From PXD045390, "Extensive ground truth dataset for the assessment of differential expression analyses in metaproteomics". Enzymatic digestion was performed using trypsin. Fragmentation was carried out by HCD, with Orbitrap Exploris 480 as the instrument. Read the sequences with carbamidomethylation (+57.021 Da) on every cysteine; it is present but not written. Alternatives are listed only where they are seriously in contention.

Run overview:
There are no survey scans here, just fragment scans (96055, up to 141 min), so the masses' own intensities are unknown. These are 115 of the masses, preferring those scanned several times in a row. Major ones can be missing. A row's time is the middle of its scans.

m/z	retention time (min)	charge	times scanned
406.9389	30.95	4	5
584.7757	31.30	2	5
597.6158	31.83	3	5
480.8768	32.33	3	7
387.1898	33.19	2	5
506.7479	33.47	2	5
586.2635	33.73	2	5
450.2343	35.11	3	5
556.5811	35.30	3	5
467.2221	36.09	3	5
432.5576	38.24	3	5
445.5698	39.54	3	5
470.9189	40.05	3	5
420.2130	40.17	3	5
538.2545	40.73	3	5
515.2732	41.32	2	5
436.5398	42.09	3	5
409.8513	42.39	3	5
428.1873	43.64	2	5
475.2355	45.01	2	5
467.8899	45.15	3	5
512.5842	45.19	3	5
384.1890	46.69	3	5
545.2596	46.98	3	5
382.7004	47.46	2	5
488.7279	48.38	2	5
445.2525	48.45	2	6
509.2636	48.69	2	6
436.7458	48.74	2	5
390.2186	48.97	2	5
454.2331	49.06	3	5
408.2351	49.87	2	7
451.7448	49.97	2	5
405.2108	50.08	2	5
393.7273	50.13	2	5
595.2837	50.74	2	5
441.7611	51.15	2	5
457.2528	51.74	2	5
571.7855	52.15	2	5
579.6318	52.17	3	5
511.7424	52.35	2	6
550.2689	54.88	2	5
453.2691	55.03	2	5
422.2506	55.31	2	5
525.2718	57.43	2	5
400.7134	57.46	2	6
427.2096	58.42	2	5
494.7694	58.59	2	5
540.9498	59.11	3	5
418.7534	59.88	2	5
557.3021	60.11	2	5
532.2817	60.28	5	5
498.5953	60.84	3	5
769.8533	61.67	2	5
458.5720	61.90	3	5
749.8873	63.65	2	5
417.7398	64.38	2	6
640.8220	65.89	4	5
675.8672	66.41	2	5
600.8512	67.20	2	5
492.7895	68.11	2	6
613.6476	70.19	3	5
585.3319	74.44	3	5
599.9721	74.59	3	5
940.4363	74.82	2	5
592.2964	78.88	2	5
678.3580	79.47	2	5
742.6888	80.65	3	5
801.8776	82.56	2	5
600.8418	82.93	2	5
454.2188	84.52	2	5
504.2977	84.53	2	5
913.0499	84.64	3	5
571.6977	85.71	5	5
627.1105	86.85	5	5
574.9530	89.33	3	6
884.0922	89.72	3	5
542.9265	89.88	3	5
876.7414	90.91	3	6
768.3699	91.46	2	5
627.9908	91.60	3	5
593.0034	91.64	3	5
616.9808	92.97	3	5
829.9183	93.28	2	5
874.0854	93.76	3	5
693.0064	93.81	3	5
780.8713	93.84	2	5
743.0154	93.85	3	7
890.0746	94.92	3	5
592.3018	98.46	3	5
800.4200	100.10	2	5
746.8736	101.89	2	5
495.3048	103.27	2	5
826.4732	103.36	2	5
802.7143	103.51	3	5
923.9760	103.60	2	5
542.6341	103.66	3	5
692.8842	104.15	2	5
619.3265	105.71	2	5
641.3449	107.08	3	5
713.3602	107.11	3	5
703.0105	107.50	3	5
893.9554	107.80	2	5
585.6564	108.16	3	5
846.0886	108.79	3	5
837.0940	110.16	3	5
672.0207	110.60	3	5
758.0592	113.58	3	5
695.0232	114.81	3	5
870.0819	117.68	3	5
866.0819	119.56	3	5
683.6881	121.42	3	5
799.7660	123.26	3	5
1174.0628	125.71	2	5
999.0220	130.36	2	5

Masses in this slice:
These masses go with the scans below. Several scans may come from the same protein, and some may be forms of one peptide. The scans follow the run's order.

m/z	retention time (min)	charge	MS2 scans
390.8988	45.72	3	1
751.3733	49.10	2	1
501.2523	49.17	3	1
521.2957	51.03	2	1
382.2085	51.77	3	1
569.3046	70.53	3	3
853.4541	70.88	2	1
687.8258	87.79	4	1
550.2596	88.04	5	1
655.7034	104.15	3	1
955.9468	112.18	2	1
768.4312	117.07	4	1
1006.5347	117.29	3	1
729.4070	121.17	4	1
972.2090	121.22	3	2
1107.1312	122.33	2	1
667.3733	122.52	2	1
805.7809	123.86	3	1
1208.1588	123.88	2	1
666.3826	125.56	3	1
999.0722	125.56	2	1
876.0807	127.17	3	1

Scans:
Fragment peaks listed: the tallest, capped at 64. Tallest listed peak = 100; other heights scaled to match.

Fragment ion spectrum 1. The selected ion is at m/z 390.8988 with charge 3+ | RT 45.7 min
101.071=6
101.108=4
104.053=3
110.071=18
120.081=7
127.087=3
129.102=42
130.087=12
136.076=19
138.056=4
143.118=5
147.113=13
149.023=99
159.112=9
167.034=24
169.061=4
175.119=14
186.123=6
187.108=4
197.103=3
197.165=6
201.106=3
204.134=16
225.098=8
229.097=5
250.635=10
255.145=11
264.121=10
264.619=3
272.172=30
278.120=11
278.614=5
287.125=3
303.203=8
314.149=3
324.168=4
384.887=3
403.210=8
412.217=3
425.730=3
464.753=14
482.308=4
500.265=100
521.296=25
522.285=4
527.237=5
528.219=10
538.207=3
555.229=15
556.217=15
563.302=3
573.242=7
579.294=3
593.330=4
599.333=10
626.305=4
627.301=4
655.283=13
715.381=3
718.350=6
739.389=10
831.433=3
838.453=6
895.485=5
Peak identities: y1 147.113 | y2 204.134 | y3 303.203 | y6 715.381 | y8^2 464.753 | y9^2 521.296 | y1-18 129.102 | y1-17 130.087 | y2-18 186.123 | y2-17 187.108 | b7-17^2 425.730 | a1 101.108 | precursor-17^3 384.887
First choice: KLGRPWEVGK at M+1 (90%)
Protein: FAA hydrolase family protein (E0H31_00470, A0A8G2J3H4, Rhizobium leguminosarum)

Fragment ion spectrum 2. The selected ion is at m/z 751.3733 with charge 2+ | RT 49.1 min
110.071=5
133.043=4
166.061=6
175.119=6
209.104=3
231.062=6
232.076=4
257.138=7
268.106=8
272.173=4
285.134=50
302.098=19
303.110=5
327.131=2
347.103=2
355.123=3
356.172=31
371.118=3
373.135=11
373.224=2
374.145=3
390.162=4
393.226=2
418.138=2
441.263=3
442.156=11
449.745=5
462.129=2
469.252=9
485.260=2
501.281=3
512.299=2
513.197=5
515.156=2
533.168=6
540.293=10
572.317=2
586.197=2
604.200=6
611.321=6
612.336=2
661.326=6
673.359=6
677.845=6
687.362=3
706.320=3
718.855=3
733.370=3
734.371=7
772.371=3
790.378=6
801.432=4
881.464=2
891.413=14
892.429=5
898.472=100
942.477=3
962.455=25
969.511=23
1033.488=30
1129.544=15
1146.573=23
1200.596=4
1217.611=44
Peak identities: y1 175.119 | y7 661.326 | y9 891.413 | y10 962.455 | y11 1033.488 | y12 1146.573 | y13 1217.611 | y14^2 677.845 | b2 285.134 | b3 356.172 | b4 469.252 | b5 540.293 | y12-17 1129.544 | y13-17 1200.596 | a2 257.138 | a4 441.263 | a5 512.299 | int HA 209.104 | int HALA 393.226 | imm H 110.071
First choice: FHALAATEATGEGAR (99%)
Protein: Ureidoglycolate lyase (allA, Q1MDA4, Rhizobium johnstonii)
Likely also present: DDAACAPGATAGATPR (2+, m/z 751.34): b2 231.062 | y2 272.173 | b3 302.098 | b4 373.135 | y5 501.281 | b5 533.168 | y6 572.317 | b6 604.200 | y7 673.359 | y10 898.472 | y11 969.511

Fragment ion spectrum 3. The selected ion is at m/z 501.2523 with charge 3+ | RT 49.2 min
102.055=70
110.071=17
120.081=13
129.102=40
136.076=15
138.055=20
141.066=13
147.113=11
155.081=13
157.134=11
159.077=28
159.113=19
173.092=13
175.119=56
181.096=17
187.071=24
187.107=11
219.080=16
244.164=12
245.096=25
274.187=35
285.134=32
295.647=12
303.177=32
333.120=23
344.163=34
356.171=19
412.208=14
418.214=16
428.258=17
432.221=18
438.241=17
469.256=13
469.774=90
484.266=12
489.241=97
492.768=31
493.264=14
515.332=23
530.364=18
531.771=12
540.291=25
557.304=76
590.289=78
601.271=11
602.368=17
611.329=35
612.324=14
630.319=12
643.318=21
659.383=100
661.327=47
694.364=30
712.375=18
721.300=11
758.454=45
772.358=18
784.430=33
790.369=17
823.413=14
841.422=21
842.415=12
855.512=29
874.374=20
Same neutral mass as scan 2, in a different charge state and at about the same time. The peaks in common include that scan's b2, b3, b4, b5, y1 and y7.
Peak identities: y1 175.119 | y3 303.177 | y4 432.221 | y5 489.241 | y6 590.289 | y6^2 295.647 | y7 661.327 | y8 790.369 | b2 285.134 | b3 356.171 | b4 469.256 | b5 540.291 | b6 611.329 | b7 712.375 | b8 841.422 | y7-18 643.318 | y8-18 772.358 | b7-18 694.364 | b8-18 823.413 | b8-18^2 412.208 | imm E 102.055 | imm H 110.071 | imm F 120.081
First choice: FHALAATEATGEGAR (99%)
Protein: Ureidoglycolate lyase (allA, Q1MDA4, Rhizobium johnstonii)
Likely also present: M[Oxidation]PVGSGALVR (2+, m/z 501.77): b2 245.096 | y2 274.187 | b3 344.163 | y5 515.332 | y7 659.383 | y8 758.454

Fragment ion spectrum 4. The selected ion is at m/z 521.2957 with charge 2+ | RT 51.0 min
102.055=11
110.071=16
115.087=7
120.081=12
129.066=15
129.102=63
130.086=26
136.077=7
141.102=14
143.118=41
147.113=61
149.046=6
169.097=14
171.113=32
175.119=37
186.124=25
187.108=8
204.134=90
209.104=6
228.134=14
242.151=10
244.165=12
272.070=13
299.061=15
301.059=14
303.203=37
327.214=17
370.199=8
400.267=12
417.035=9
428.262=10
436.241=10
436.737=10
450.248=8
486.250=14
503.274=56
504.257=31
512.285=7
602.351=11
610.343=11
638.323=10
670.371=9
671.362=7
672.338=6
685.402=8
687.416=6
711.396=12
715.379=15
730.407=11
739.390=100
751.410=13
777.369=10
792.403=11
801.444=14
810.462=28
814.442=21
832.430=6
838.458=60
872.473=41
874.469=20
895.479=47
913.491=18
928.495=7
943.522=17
Peak identities: y1 147.113 | y2 204.134 | y3 303.203 | y6 715.379 | y7^2 436.241 | y8 928.495 | b2 171.113 | b3 327.214 | b5 610.343 | b6 739.390 | b6^2 370.199 | b7 838.458 | b8 895.479 | y1-18 129.102 | y1-17 130.086 | y2-18 186.124 | y2-17 187.108 | a2 143.118 | a6 711.396 | a7 810.462 | precursor-18^2 512.285 | imm E 102.055
First choice: LGRPWEVGK (99%)
Protein: FAA hydrolase family protein (E0H31_00470, A0A8G2J3H4, Rhizobium leguminosarum)
Likely also present: VAAAQALAAEK (2+, m/z 521.80): b3 242.151 | y6 602.351 | y7 730.407 | y8 801.444 | y10 943.522

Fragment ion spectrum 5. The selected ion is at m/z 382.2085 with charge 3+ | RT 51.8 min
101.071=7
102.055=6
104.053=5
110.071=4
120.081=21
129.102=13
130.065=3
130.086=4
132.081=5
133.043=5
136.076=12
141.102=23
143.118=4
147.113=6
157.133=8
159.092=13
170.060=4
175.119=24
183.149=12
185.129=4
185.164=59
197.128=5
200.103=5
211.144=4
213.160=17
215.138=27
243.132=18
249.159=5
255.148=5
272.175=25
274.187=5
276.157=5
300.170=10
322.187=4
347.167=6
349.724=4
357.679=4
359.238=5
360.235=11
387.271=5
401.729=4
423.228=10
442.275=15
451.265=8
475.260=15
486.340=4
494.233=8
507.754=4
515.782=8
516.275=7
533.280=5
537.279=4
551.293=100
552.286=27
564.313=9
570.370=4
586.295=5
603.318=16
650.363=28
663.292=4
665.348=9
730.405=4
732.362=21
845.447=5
Peak identities: y1 175.119 | y3 360.235 | y4 475.260 | y5 603.318 | y6 732.362 | y7 845.447 | y7^2 423.228 | b2 300.170 | y5-17 586.295 | y6-18^2 357.679 | y8-17^2 507.754 | a2 272.175 | imm Q 101.071 | imm E 102.055 | imm W 159.092
First choice: IWLEQN[Deamidated]GKR (99%)
Protein: FAA hydrolase family protein (E0H31_00470, A0A8G2J3H4, Rhizobium leguminosarum)

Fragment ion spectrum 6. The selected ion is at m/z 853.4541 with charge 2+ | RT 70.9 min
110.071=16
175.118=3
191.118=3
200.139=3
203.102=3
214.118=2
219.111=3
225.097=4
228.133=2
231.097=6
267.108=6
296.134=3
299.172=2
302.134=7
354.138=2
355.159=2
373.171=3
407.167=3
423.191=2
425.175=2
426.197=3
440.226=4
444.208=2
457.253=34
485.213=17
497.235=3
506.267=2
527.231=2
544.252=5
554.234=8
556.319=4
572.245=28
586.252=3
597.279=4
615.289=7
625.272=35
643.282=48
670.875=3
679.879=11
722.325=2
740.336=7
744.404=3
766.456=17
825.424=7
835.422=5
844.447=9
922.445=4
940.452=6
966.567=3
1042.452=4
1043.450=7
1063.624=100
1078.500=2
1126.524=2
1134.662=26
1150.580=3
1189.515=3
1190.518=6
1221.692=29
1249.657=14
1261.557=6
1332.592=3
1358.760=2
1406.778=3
Peak identities: y1 175.118 | y4 457.253 | y5 556.319 | y7 766.456 | y9 966.567 | y10 1063.624 | y11 1134.662 | y12 1221.692 | y13 1358.760 | y13^2 679.879 | y14^2 744.404 | b2 219.111 | b4 485.213 | b5 572.245 | b6 643.282 | b7 740.336 | b9 940.452 | b11 1150.580 | b12 1249.657 | y4-17 440.226 | y13-18^2 670.875 | b5-18 554.234 | b6-18 625.272 | b7-18 722.325 | b9-18 922.445 | a2 191.118 | a5 544.252 | a6 615.289 | precursor-18^2 844.447 | int HS 225.097 | int EH 267.108 | int HSA 296.134 | int EHS 354.138 | int EHSA 425.175 | imm H 110.071
First choice: AFEHSAPISPIVPANR (99%)
Protein: FAA hydrolase family protein (E0H31_00470, A0A8G2J3H4, Rhizobium leguminosarum)
Likely also present: TEAAAAFGNDAVYM[Oxidation]EK (2+, m/z 852.38): b2 231.097 | b3 302.134 | b4 373.171 | y3 423.191 | b5 444.208 | y4 586.252 | y9 1042.452 | y10 1189.515

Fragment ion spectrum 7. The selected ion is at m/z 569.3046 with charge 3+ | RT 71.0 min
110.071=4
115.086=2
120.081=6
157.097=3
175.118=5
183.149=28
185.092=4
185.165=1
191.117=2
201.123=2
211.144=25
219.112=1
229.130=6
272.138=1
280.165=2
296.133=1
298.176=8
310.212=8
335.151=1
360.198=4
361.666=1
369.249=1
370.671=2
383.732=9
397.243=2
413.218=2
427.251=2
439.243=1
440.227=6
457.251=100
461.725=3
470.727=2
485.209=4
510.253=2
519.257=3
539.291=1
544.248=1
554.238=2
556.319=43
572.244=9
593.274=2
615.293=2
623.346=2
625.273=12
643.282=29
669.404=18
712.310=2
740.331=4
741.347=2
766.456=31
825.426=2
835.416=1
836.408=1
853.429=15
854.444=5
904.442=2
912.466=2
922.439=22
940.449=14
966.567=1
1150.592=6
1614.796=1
Same neutral mass as scan 6, in a different charge state and at about the same time. Recurring here: scan 6's b7, b9, b11, y1, y4, y5, y7 and y9.
Peak identities: y1 175.118 | y3 360.198 | y4 457.251 | y4^2 229.130 | y5 556.319 | y6 669.404 | y7 766.456 | y7^2 383.732 | y8^2 427.251 | y9 966.567 | b2 219.112 | b4 485.209 | b5 572.244 | b6 643.282 | b7 740.331 | b7^2 370.671 | b8 853.429 | b9 940.449 | b9^2 470.727 | b10^2 519.257 | b11 1150.592 | y2-17 272.138 | y4-18 439.243 | y4-17 440.227 | y5-17 539.291 | b5-18 554.238 | b6-18 625.273 | b7-18^2 361.666 | b8-18 835.416 | b9-18 922.439 | b9-18^2 461.725 | b10-18^2 510.253 | a2 191.117 | a5 544.248 | a8 825.426 | int SP-28 157.097 | int PI-28 183.149 | int SP 185.092 | int IS 201.123 | int PI 211.144 | int PIS-18 280.165 | int HSA 296.133 | int PIS 298.176 | int PIV 310.212 | int SPIV 397.243 | imm H 110.071 | imm F 120.081
First choice: AFEHSAPISPIVPANR (99%)
Protein: FAA hydrolase family protein (E0H31_00470, A0A8G2J3H4, Rhizobium leguminosarum)

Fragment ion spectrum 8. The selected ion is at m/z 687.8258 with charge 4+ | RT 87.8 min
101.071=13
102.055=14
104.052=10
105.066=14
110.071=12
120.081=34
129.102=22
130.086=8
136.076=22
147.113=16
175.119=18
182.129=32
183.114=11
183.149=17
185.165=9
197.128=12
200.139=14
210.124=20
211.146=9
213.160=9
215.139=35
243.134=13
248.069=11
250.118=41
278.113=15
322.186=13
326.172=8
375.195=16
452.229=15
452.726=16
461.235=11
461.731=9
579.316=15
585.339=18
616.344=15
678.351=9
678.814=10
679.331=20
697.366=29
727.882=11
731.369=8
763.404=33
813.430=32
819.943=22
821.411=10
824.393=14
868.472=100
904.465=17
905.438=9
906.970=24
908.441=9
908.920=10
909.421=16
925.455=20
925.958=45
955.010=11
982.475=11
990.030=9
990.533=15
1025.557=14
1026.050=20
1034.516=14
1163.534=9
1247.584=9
Peak identities: y1 147.113 | y6 813.430 | y11^2 697.366 | b2 278.113 | y1-18 129.102 | y1-17 130.086 | y15-18^2 908.441 | y15-17^2 908.920 | a2 250.118 | int HAI 322.186 | imm Q 101.071 | imm E 102.055 | imm M 104.052 | imm H 110.071 | imm F 120.081 | imm Y 136.076 | y15-17^2 iso1 909.421
First choice: NYADHAIEMGHDPTREPPFFFQK at M+1 (60%)
Protein: FAA hydrolase family protein (E0H31_00470, A0A8G2J3H4, Rhizobium leguminosarum), if the peptide is right

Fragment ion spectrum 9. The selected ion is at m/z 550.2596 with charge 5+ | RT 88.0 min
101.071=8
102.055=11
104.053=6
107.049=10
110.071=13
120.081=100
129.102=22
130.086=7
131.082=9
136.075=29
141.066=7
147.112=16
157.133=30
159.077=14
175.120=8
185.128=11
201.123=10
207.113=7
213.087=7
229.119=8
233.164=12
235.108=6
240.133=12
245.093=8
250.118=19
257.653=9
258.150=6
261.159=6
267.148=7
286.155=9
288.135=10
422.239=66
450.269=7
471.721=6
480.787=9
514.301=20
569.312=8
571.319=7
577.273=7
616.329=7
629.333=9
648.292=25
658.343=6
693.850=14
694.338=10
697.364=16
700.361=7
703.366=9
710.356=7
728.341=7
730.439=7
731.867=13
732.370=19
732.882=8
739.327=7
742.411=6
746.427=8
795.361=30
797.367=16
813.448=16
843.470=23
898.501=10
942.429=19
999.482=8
Peak identities: y1 147.112 | y3 422.239 | y4 569.312 | y11^2 697.364 | y1-18 129.102 | y1-17 130.086 | y2-17 258.150 | a2 250.118 | imm Q 101.071 | imm E 102.055 | imm M 104.053 | imm H 110.071 | imm F 120.081 | imm Y 136.075
First choice: NYADHAIEMGHDPTREPPFFFQK (60%)
Protein: FAA hydrolase family protein (E0H31_00470, A0A8G2J3H4, Rhizobium leguminosarum), if the peptide is right

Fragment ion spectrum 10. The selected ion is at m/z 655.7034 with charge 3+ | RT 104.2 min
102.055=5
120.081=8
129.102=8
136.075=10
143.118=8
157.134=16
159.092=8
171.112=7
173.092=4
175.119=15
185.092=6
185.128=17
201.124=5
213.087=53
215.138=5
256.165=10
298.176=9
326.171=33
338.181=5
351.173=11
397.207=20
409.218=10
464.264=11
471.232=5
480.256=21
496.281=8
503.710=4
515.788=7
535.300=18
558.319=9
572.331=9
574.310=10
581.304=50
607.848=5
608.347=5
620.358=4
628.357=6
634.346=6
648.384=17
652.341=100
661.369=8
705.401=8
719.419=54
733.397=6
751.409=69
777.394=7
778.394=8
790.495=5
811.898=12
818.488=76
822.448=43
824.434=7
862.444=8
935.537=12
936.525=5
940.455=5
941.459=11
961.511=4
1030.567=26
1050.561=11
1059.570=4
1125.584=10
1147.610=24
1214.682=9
Peak identities: y1 175.119 | y2 338.181 | y3 409.218 | y4 480.256 | y5 581.304 | y6 652.341 | y7 751.409 | y8 822.448 | y9 935.537 | y10 1050.561 | y11 1147.610 | y11^2 574.310 | b3 351.173 | b4 464.264 | b5 535.300 | b6 648.384 | b7 719.419 | b8 818.488 | b10 1030.567 | b10^2 515.788 | b11^2 572.331 | b12 1214.682 | b12^2 607.848 | y7-18 733.397 | a8 790.495 | int AV-28 143.118 | int IA-28 157.134 | int AV 171.112 | int AT 173.092 | int PD-28 185.092 | int IA 185.128 | int PD 213.087 | int AIA 256.165 | int PDL 326.171 | int PDLA 397.207 | imm Y 136.075 | b12^2 iso1 608.347
First choice: VNHIAIAVPDLAVATAAYR (99%)
Protein: methylmalonyl-CoA epimerase (RL1717, Q1MIJ8, Rhizobium johnstonii)

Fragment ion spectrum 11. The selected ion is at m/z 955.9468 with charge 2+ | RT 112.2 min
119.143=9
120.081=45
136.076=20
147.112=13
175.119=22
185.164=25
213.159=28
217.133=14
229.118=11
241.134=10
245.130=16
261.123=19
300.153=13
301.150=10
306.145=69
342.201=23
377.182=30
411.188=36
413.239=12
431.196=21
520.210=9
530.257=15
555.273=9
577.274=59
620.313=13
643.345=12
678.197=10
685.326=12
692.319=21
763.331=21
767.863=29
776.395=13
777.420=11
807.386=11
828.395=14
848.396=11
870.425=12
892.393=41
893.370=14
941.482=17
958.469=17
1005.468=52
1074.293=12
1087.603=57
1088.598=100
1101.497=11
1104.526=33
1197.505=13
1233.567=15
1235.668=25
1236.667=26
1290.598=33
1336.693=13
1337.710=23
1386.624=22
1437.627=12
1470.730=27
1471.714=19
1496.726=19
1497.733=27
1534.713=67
Peak identities: y1 175.119 | y5 577.274 | y7 763.331 | y8 892.393 | y9 1005.468 | y10 1104.526 | y11 1233.567 | y12 1290.598 | y14 1534.713 | y14^2 767.863 | b3 306.145 | b4 377.182 | int EVI 342.201 | int VIEA 413.239 | int PFGEV 530.257 | int PFGEVI 643.345 | imm F 120.081
First choice: SAFAPFGEVIEADPASM[Oxidation]R (99%)
Protein: Ureidoglycolate lyase (allA, Q1MDA4, Rhizobium johnstonii)

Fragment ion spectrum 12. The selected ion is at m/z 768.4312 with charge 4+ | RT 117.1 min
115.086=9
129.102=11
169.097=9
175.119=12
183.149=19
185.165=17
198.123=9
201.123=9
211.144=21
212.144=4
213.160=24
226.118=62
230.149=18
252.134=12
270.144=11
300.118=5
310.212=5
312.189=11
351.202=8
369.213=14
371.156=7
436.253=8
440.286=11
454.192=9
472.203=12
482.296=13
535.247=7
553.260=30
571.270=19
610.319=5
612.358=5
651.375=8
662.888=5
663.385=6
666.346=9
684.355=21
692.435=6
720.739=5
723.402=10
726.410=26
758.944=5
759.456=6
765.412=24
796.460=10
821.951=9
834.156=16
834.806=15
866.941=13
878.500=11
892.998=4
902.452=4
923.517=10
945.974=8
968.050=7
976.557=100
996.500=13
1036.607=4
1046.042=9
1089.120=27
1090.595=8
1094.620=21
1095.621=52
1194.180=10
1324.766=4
Peak identities: y1 175.119 | y13^2 765.412 | y14^2 821.951 | y15^2 878.500 | y17^2 976.557 | y17^3 651.375 | y19^2 1089.120 | y19^3 726.410 | y21^2 1194.180 | y21^3 796.460 | y22^3 834.156 | b3 300.118 | b4 371.156 | b5 472.203 | b6 571.270 | b7 684.355 | y17-17^2 968.050 | b5-18 454.192 | b6-18 553.260 | b7-18 666.346 | int PA 169.097 | int IP-28 183.149 | int VI-28 185.165 | int PQ-28 198.123 | int TV 201.123 | int IP 211.144 | int VI 213.160 | int PQ 226.118 | int PAT-18 252.134 | int PAT 270.144 | int VIP 310.212 | int PATV 369.213 | int PLPQ 436.253 | int PATVI 482.296
First choice: SDPATVIPLPQPVLLPVESSAERFPVRR (90%)
Protein: FAA hydrolase family protein (E0H31_00470, A0A8G2J3H4, Rhizobium leguminosarum)

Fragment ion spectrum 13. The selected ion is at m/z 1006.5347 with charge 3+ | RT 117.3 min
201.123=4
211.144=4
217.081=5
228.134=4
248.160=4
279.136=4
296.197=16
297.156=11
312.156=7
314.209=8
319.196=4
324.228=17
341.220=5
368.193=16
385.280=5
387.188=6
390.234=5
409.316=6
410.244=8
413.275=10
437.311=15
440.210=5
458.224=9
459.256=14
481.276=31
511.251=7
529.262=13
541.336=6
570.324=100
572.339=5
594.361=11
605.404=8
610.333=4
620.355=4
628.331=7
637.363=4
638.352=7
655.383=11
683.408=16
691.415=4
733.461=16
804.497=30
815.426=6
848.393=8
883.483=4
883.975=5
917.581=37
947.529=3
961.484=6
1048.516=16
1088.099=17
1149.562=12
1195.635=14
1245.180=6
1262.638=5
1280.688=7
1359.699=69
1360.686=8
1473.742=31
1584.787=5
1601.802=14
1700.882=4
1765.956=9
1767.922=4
Peak identities: y2 248.160 | y4 459.256 | y5 572.339 | y8 947.529 | y16 1765.956 | y16^2 883.483 | y20^2 1088.099 | y22^2 1195.635 | y23^2 1245.180 | y24^2 1280.688 | b2 217.081 | b4 387.188 | b5 458.224 | b6 529.262 | b7 628.331 | b3-18 312.156 | b5-18 440.210 | b6-18 511.251
First choice: DTLGAAVSQPQALPEHGVTVVFVELPNTK (90%)
Protein: methylmalonyl-CoA epimerase (RL1717, Q1MIJ8, Rhizobium johnstonii)

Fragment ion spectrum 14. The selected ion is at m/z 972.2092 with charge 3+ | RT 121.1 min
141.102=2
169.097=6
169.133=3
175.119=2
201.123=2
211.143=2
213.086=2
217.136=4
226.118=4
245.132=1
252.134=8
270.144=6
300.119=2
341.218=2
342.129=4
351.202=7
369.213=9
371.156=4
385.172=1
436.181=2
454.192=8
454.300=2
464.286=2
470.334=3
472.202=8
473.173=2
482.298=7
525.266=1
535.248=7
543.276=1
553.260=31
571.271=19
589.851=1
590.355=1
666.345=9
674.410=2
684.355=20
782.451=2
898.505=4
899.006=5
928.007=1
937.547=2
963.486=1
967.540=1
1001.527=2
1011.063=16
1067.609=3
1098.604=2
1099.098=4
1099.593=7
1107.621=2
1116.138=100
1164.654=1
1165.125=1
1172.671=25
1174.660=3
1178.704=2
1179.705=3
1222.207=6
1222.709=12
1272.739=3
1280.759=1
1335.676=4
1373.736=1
Compared with scan 12, the neutral mass is about 156.09 Da lighter. Shared peaks include scan 12's b3, b4, b5, b6, b7 and y1. Moved by the same mass, divided by the ion's charge: scan 12's y17^2 to 898.505 (y16^2 here), y19^2 to 1011.063 (y18^2 here), y21^2 to 1116.138 (y20^2 here).
Peak identities: y1 175.119 | y5 674.410 | y16^2 898.505 | y18^2 1011.063 | y19^2 1067.609 | y20^2 1116.138 | y21^2 1172.671 | y22^2 1222.207 | y23^2 1272.739 | b3 300.119 | b4 371.156 | b5 472.202 | b6 571.271 | b7 684.355 | y20-17^2 1107.621 | b5-18 454.192 | b6-18 553.260 | b7-18 666.345 | a6 543.276 | int PA-28 141.102 | int PA 169.097 | int TV 201.123 | int IP 211.143 | int DP 213.086 | int PQ 226.118 | int PAT-18 252.134 | int PAT 270.144 | int PATV 369.213 | int DPAT 385.172 | int PATVI 482.298 | y16^2 iso1 899.006 | y22^2 iso1 1222.709
First choice: SDPATVIPLPQPVLLPVESSAERFPVR (90%)
Protein: FAA hydrolase family protein (E0H31_00470, A0A8G2J3H4, Rhizobium leguminosarum)

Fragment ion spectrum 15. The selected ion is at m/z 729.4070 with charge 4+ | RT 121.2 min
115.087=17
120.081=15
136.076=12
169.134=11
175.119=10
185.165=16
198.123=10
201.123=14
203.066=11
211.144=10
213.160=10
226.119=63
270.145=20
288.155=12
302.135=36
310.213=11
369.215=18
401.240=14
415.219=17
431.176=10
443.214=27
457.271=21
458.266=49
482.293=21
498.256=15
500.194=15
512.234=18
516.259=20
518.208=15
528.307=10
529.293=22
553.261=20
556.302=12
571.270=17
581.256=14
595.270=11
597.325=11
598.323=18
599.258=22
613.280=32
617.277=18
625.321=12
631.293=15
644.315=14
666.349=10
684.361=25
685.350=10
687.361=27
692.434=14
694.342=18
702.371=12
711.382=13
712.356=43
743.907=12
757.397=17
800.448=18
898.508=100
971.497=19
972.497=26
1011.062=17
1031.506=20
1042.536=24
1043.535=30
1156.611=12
The same neutral mass as scan 14, in a different charge state and at about the same time. The peaks in common include that scan's b6, b7, y1, y16^2 and y18^2.
Peak identities: y1 175.119 | y12^2 687.361 | y13^2 743.907 | y14^2 800.448 | y16^2 898.508 | y18^2 1011.062 | b2 203.066 | b6 571.270 | b7 684.361 | b6-18 553.261 | b7-18 666.349 | int PAT 270.145 | int VIP 310.213 | int PATV 369.215 | imm F 120.081
First choice: SDPATVIPLPQPVLLPVESSAERFPVR (90%)
Protein: FAA hydrolase family protein (E0H31_00470, A0A8G2J3H4, Rhizobium leguminosarum)

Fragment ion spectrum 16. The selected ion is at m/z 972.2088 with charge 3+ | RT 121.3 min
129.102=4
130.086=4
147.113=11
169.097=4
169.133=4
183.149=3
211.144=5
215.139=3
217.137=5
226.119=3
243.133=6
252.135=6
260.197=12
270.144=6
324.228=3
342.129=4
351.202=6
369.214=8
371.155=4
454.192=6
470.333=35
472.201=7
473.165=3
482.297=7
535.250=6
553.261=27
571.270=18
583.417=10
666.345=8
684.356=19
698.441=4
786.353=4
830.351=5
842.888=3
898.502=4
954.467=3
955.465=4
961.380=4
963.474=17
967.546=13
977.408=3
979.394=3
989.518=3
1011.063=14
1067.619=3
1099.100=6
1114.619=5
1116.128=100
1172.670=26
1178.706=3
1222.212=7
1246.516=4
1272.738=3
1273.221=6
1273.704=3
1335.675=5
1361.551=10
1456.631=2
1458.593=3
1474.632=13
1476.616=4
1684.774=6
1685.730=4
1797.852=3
Same precursor as scan 14 and at about the same time. Recurring here: that scan's b6, b7, y16^2, y18^2, y20^2, y21^2, y22^2 and y23^2.
Peak identities: y16^2 898.502 | y18^2 1011.063 | y20^2 1116.128 | y21^2 1172.670 | y22^2 1222.212 | y23^2 1272.738 | b4 371.155 | b5 472.201 | b6 571.270 | b7 684.356 | b5-18 454.192 | b6-18 553.261 | b7-18 666.345 | int PA 169.097 | int IP-28 183.149 | int IP 211.144 | int PQ 226.119 | int PAT-18 252.135 | int PAT 270.144 | int IPL 324.228 | int PATV 369.214 | int PATVI 482.297
First choice: SDPATVIPLPQPVLLPVESSAERFPVR (90%)
Protein: FAA hydrolase family protein (E0H31_00470, A0A8G2J3H4, Rhizobium leguminosarum)

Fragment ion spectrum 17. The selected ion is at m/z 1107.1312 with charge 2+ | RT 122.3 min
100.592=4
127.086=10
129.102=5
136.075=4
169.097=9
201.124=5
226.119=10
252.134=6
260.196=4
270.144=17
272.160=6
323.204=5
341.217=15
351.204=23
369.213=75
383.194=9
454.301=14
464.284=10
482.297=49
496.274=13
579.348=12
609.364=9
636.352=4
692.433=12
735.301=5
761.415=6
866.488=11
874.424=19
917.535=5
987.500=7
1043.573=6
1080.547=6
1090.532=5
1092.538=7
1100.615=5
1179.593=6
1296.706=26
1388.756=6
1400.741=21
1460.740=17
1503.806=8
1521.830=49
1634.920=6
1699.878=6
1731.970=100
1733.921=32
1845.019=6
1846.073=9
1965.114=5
Peak identities: y8 874.424 | y9 987.500 | y10 1100.615 | y12 1296.706 | y14 1521.830 | y14^2 761.415 | y15 1634.920 | y16 1731.970 | y16^2 866.488 | y17 1845.019 | b2 169.097 | b3 270.144 | b4 369.213 | b5 482.297 | b6 579.348 | b7 692.433 | b9 917.535 | y14-18 1503.806 | b3-18 252.134 | b4-18 351.204 | b5-18 464.284 | a4 341.217 | a5 454.301 | int TV 201.124 | int PQ 226.119 | int ATV 272.160
First choice: PATVIPLPQPVLLPVESSAER (99%)
Protein: FAA hydrolase family protein (E0H31_00470, A0A8G2J3H4, Rhizobium leguminosarum)

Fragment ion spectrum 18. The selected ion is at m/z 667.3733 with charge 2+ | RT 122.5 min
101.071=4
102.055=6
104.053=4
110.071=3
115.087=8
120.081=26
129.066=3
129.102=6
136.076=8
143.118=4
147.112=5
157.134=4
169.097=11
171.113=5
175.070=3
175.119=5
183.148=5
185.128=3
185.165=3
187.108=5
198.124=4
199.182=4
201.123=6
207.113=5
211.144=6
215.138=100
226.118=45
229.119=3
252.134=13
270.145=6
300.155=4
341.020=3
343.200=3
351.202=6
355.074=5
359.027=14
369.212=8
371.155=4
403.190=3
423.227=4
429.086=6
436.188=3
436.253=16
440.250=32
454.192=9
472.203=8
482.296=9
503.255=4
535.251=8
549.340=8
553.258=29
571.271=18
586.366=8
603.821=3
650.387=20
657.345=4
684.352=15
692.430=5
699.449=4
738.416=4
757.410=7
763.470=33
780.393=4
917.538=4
Against scan 16, the neutral mass is about 1580.87 Da lighter. Shared peaks include that scan's b4, b5, b6 and b7.
Peak identities: y2 215.138 | y3 343.200 | y4 440.250 | y6 650.387 | y7 763.470 | b4 371.155 | b5 472.203 | b6 571.271 | b7 684.352 | y4-17 423.227 | b5-18 454.192 | b6-18 553.258 | a2 175.070 | int PA 169.097 | int IP-28 183.148 | int PQ-28 198.124 | int TV 201.123 | int IP 211.144 | int PQ 226.118 | int PAT-18 252.134 | int PAT 270.145 | int PATV 369.212 | int PLPQ 436.253 | int PATVI 482.296 | imm Q 101.071
First choice: SDPATVIPLPQPV (99%)
Protein: FAA hydrolase family protein (E0H31_00470, A0A8G2J3H4, Rhizobium leguminosarum)

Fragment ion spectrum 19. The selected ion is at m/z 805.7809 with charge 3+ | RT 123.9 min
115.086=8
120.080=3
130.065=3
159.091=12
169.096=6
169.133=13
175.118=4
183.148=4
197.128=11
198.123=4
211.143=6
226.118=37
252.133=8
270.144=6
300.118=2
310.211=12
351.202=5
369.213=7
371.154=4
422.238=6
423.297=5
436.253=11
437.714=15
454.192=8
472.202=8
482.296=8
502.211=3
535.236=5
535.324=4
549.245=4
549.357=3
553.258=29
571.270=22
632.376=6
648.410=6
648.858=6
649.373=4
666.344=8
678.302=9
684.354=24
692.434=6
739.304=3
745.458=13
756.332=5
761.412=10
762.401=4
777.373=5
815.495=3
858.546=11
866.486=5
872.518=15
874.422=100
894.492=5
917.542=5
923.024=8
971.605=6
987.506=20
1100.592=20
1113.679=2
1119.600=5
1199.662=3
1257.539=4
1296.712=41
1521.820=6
Relative to scan 17, this peptide measures about 202.07 Da heavier. The peaks in common include that scan's y8, y9, y10, y12, y14, y14^2 and y16^2. Moved by the same mass: that scan's b5 to 684.354 (b7 here), b7 to 894.492 (b9 here), b9 to 1119.600 (b11 here).
Peak identities: y1 175.118 | y6 678.302 | y7 777.373 | y8 874.422 | y8^2 437.714 | y9 987.506 | y10 1100.592 | y11 1199.662 | y12 1296.712 | y12^2 648.858 | y14 1521.820 | y14^2 761.412 | y16^2 866.486 | y17^2 923.024 | b3 300.118 | b4 371.154 | b5 472.202 | b6 571.270 | b7 684.354 | b9 894.492 | b11 1119.600 | b5-18 454.192 | b6-18 553.258 | b7-18 666.344 | int PA 169.096 | int PV-28 169.133 | int IP-28 183.148 | int PV 197.128 | int PQ-28 198.123 | int IP 211.143 | int PQ 226.118 | int PAT-18 252.133 | int PAT 270.144 | int VIP 310.211 | int PATV 369.213 | int PQPV 422.238 | int VIPL 423.297 | int PLPQ 436.253 | int PATVI 482.296 | int PQPVL 535.324 | int PLPQPV 632.376 | int PQPVLL 648.410
First choice: SDPATVIPLPQPVLLPVESSAER (90%)
Protein: FAA hydrolase family protein (E0H31_00470, A0A8G2J3H4, Rhizobium leguminosarum)
Likely also present: GPNMGADIPTSTDWVGGLNALLSK (3+, m/z 805.40): b8 756.332 | y8 815.495 | y9 872.518 | b13 1257.539

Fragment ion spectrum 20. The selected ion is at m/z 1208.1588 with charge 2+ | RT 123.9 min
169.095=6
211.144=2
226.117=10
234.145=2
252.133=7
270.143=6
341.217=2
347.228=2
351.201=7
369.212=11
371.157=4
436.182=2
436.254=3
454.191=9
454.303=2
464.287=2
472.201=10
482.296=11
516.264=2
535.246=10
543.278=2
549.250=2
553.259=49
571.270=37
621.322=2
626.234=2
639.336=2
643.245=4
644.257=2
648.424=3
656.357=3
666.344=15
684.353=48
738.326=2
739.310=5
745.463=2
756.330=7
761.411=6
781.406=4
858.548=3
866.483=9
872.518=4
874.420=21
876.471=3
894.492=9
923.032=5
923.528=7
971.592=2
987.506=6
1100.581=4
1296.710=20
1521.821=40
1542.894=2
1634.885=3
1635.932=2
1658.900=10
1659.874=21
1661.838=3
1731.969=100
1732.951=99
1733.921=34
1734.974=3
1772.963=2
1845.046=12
Same neutral mass as scan 19, in a different charge state and at about the same time. The peaks in common include scan 19's y8, y9, y10, y12, y14, y14^2, y16^2 and y17^2.
Peak identities: y8 874.420 | y9 987.506 | y10 1100.581 | y12 1296.710 | y14 1521.821 | y14^2 761.411 | y15 1634.885 | y16 1731.969 | y16^2 866.483 | y17 1845.046 | y17^2 923.032 | b4 371.157 | b5 472.201 | b6 571.270 | b7 684.353 | b8 781.406 | b9 894.492 | b5-18 454.191 | b6-18 553.259 | b7-18 666.344 | b9-18 876.471 | a6 543.278 | a7 656.357 | int PA 169.095 | int IP 211.144 | int PQ 226.117 | int PAT-18 252.133 | int PAT 270.143 | int PATV 369.212 | int PLPQ 436.254 | int PATVI 482.296 | y17^2 iso1 923.528
First choice: SDPATVIPLPQPVLLPVESSAER (90%)
Protein: FAA hydrolase family protein (E0H31_00470, A0A8G2J3H4, Rhizobium leguminosarum)
Likely also present: GPNMGADIPTSTDWVGGLNALLSK (2+, m/z 1207.61): y2 234.145 | y3 347.228 | b7 643.245 | b8 756.330 | y9 872.518

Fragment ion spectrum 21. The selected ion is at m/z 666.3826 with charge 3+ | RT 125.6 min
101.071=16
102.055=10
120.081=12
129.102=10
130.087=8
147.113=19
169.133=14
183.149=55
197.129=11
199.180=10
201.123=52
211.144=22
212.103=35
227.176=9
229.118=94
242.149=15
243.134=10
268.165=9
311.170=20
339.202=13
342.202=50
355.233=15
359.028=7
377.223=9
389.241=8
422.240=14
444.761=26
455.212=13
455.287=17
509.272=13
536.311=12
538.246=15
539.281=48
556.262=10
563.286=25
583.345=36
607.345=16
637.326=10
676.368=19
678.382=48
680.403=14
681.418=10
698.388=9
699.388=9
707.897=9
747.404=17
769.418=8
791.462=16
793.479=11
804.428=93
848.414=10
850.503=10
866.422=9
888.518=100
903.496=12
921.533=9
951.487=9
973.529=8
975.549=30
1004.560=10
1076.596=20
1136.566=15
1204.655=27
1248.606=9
Peak identities: y1 147.113 | y3 389.241 | y4 536.311 | y5 607.345 | y6 678.382 | y7 791.462 | y8 888.518 | y8^2 444.761 | y9 975.549 | y10 1076.596 | y12 1204.655 | y14^2 707.897 | b2 229.118 | b3 342.202 | b4 455.287 | b5 583.345 | b6 680.403 | b7 793.479 | b8 850.503 | b9 921.533 | y1-18 129.102 | y1-17 130.087 | y14-17^2 699.388 | a2 201.123 | int PL-28 183.149 | int LL-28 199.180 | int PL 211.144 | int LL 227.176 | int LQ 242.149 | int EL 243.134 | int PLG 268.165 | int LQP 339.202 | int LLQ 355.233 | imm Q 101.071 | imm E 102.055 | imm F 120.081
First choice: VELLQPLGATSPIAAFLEK (99%)
Protein: methylmalonyl-CoA epimerase (RL1717, Q1MIJ8, Rhizobium johnstonii)
Likely also present: LDPNVPIEDTVGAIADMVK (3+, m/z 666.35): y3 377.223 | b5 539.281 | y5 563.286 | y6 676.368 | y7 747.404 | y8 804.428 | y9 903.496 | y12 1248.606

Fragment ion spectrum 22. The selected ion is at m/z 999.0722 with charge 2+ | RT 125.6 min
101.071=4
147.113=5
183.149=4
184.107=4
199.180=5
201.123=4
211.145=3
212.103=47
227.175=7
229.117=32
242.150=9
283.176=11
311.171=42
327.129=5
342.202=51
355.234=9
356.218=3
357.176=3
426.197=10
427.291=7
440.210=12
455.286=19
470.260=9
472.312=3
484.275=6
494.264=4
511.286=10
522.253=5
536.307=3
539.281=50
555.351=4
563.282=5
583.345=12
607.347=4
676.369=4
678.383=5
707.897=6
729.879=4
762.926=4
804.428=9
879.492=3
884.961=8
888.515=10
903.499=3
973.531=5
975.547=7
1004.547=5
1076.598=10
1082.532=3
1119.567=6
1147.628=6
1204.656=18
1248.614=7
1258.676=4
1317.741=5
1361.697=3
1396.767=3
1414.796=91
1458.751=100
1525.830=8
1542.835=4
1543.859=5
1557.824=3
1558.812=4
The same neutral mass as scan 21, in a different charge state and at about the same time. The peaks in common include that scan's y4, y5, y6, y8, y9, y10, y12 and y14^2.
Peak identities: y1 147.113 | y4 536.307 | y5 607.347 | y6 678.383 | y8 888.515 | y9 975.547 | y10 1076.598 | y11 1147.628 | y12 1204.656 | y13 1317.741 | y14 1414.796 | y14^2 707.897 | y15 1542.835 | b2 229.117 | b3 342.202 | b4 455.286 | b5 583.345 | y14-18 1396.767 | y15-17 1525.830 | y15-18^2 762.926 | a2 201.123 | a4 427.291 | a5 555.351 | int PL-28 183.149 | int LL-28 199.180 | int PL 211.145 | int LL 227.175 | int LQ 242.150 | int LLQ 355.234 | int ELL 356.218 | int ATSP 357.176 | int ELLQ 484.275 | imm Q 101.071
First choice: VELLQPLGATSPIAAFLEK (99%)
Protein: methylmalonyl-CoA epimerase (RL1717, Q1MIJ8, Rhizobium johnstonii)
Likely also present: LDPNVPIEDTVGAIADMVK (2+, m/z 999.02): b4 440.210 | b5 539.281 | y5 563.282 | y6 676.369 | y8 804.428 | y9 903.499 | y10 1004.547 | y11 1119.567 | y12 1248.614 | y13 1361.697 | y14 1458.751 | y15 1557.824

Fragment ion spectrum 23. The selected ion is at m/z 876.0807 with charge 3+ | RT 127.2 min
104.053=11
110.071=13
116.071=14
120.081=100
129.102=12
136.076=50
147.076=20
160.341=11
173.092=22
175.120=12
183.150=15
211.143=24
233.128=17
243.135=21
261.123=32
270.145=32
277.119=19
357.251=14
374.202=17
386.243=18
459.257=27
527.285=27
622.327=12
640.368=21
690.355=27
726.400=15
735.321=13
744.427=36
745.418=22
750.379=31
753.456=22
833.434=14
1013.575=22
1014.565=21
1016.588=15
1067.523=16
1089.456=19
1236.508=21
Peak identities: y1 116.071 | y2 173.092 | y3 270.145 | y5 527.285 | y6 640.368 | y7 753.456 | y9 1013.575 | y11^2 622.327 | b10 1089.456 | b11 1236.508 | int PY-28 233.128 | int LE 243.135 | int PY 261.123 | int FE 277.119 | int PYIIKE 744.427 | imm F 120.081 | imm Y 136.076
First choice: DGPGNNLEEYFFETPYIIKEPGP (90%)
Protein: Ureidoglycolate lyase (allA, Q1MDA4, Rhizobium johnstonii)

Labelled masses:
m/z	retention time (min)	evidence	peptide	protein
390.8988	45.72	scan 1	KLGRPWEVGK at M+1	FAA hydrolase family protein (A0A8G2J3H4)
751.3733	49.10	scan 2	FHALAATEATGEGAR	allA
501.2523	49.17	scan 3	FHALAATEATGEGAR	allA
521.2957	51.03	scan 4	LGRPWEVGK	FAA hydrolase family protein (A0A8G2J3H4)
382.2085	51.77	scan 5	IWLEQN[Deamidated]GKR	FAA hydrolase family protein (A0A8G2J3H4)
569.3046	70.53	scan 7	AFEHSAPISPIVPANR	FAA hydrolase family protein (A0A8G2J3H4)
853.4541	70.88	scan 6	AFEHSAPISPIVPANR	FAA hydrolase family protein (A0A8G2J3H4)
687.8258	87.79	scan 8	NYADHAIEMGHDPTREPPFFFQK at M+1 (uncertain)	FAA hydrolase family protein (A0A8G2J3H4), if the peptide is right
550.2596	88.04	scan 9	NYADHAIEMGHDPTREPPFFFQK (uncertain)	FAA hydrolase family protein (A0A8G2J3H4), if the peptide is right
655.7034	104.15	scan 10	VNHIAIAVPDLAVATAAYR	methylmalonyl-CoA epimerase (Q1MIJ8)
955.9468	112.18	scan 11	SAFAPFGEVIEADPASM[Oxidation]R	allA
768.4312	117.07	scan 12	SDPATVIPLPQPVLLPVESSAERFPVRR	FAA hydrolase family protein (A0A8G2J3H4)
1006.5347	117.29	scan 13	DTLGAAVSQPQALPEHGVTVVFVELPNTK	methylmalonyl-CoA epimerase (Q1MIJ8)
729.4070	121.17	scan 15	SDPATVIPLPQPVLLPVESSAERFPVR	FAA hydrolase family protein (A0A8G2J3H4)
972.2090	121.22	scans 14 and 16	SDPATVIPLPQPVLLPVESSAERFPVR	FAA hydrolase family protein (A0A8G2J3H4)
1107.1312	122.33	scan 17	PATVIPLPQPVLLPVESSAER	FAA hydrolase family protein (A0A8G2J3H4)
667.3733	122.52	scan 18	SDPATVIPLPQPV	FAA hydrolase family protein (A0A8G2J3H4)
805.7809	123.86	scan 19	SDPATVIPLPQPVLLPVESSAER	FAA hydrolase family protein (A0A8G2J3H4)
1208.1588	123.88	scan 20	SDPATVIPLPQPVLLPVESSAER	FAA hydrolase family protein (A0A8G2J3H4)
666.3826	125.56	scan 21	VELLQPLGATSPIAAFLEK	methylmalonyl-CoA epimerase (Q1MIJ8)
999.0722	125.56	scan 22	VELLQPLGATSPIAAFLEK	methylmalonyl-CoA epimerase (Q1MIJ8)
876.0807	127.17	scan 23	DGPGNNLEEYFFETPYIIKEPGP	allA

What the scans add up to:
- Scans 1, 4, 5, 6, 7, 12, 14, 15, 16, 17, 18, 19 and 20: 9 peptides of FAA hydrolase family protein (E0H31_00470, A0A8G2J3H4, Rhizobium leguminosarum). These scans cover residues 2-29, 125-150 and 159-167 of its 231 residues. Scans 8 and 9 may belong here too.
- Scans 2, 3, 11 and 23: 3 peptides of Ureidoglycolate lyase (allA, Q1MDA4, Rhizobium johnstonii). These scans cover residues 17-34, 44-58 and 148-170 of its 170 residues.
- Scans 10, 13, 21 and 22: 3 peptides of methylmalonyl-CoA epimerase (RL1717, Q1MIJ8, Rhizobium johnstonii). These scans cover residues 5-71 of its 134 residues.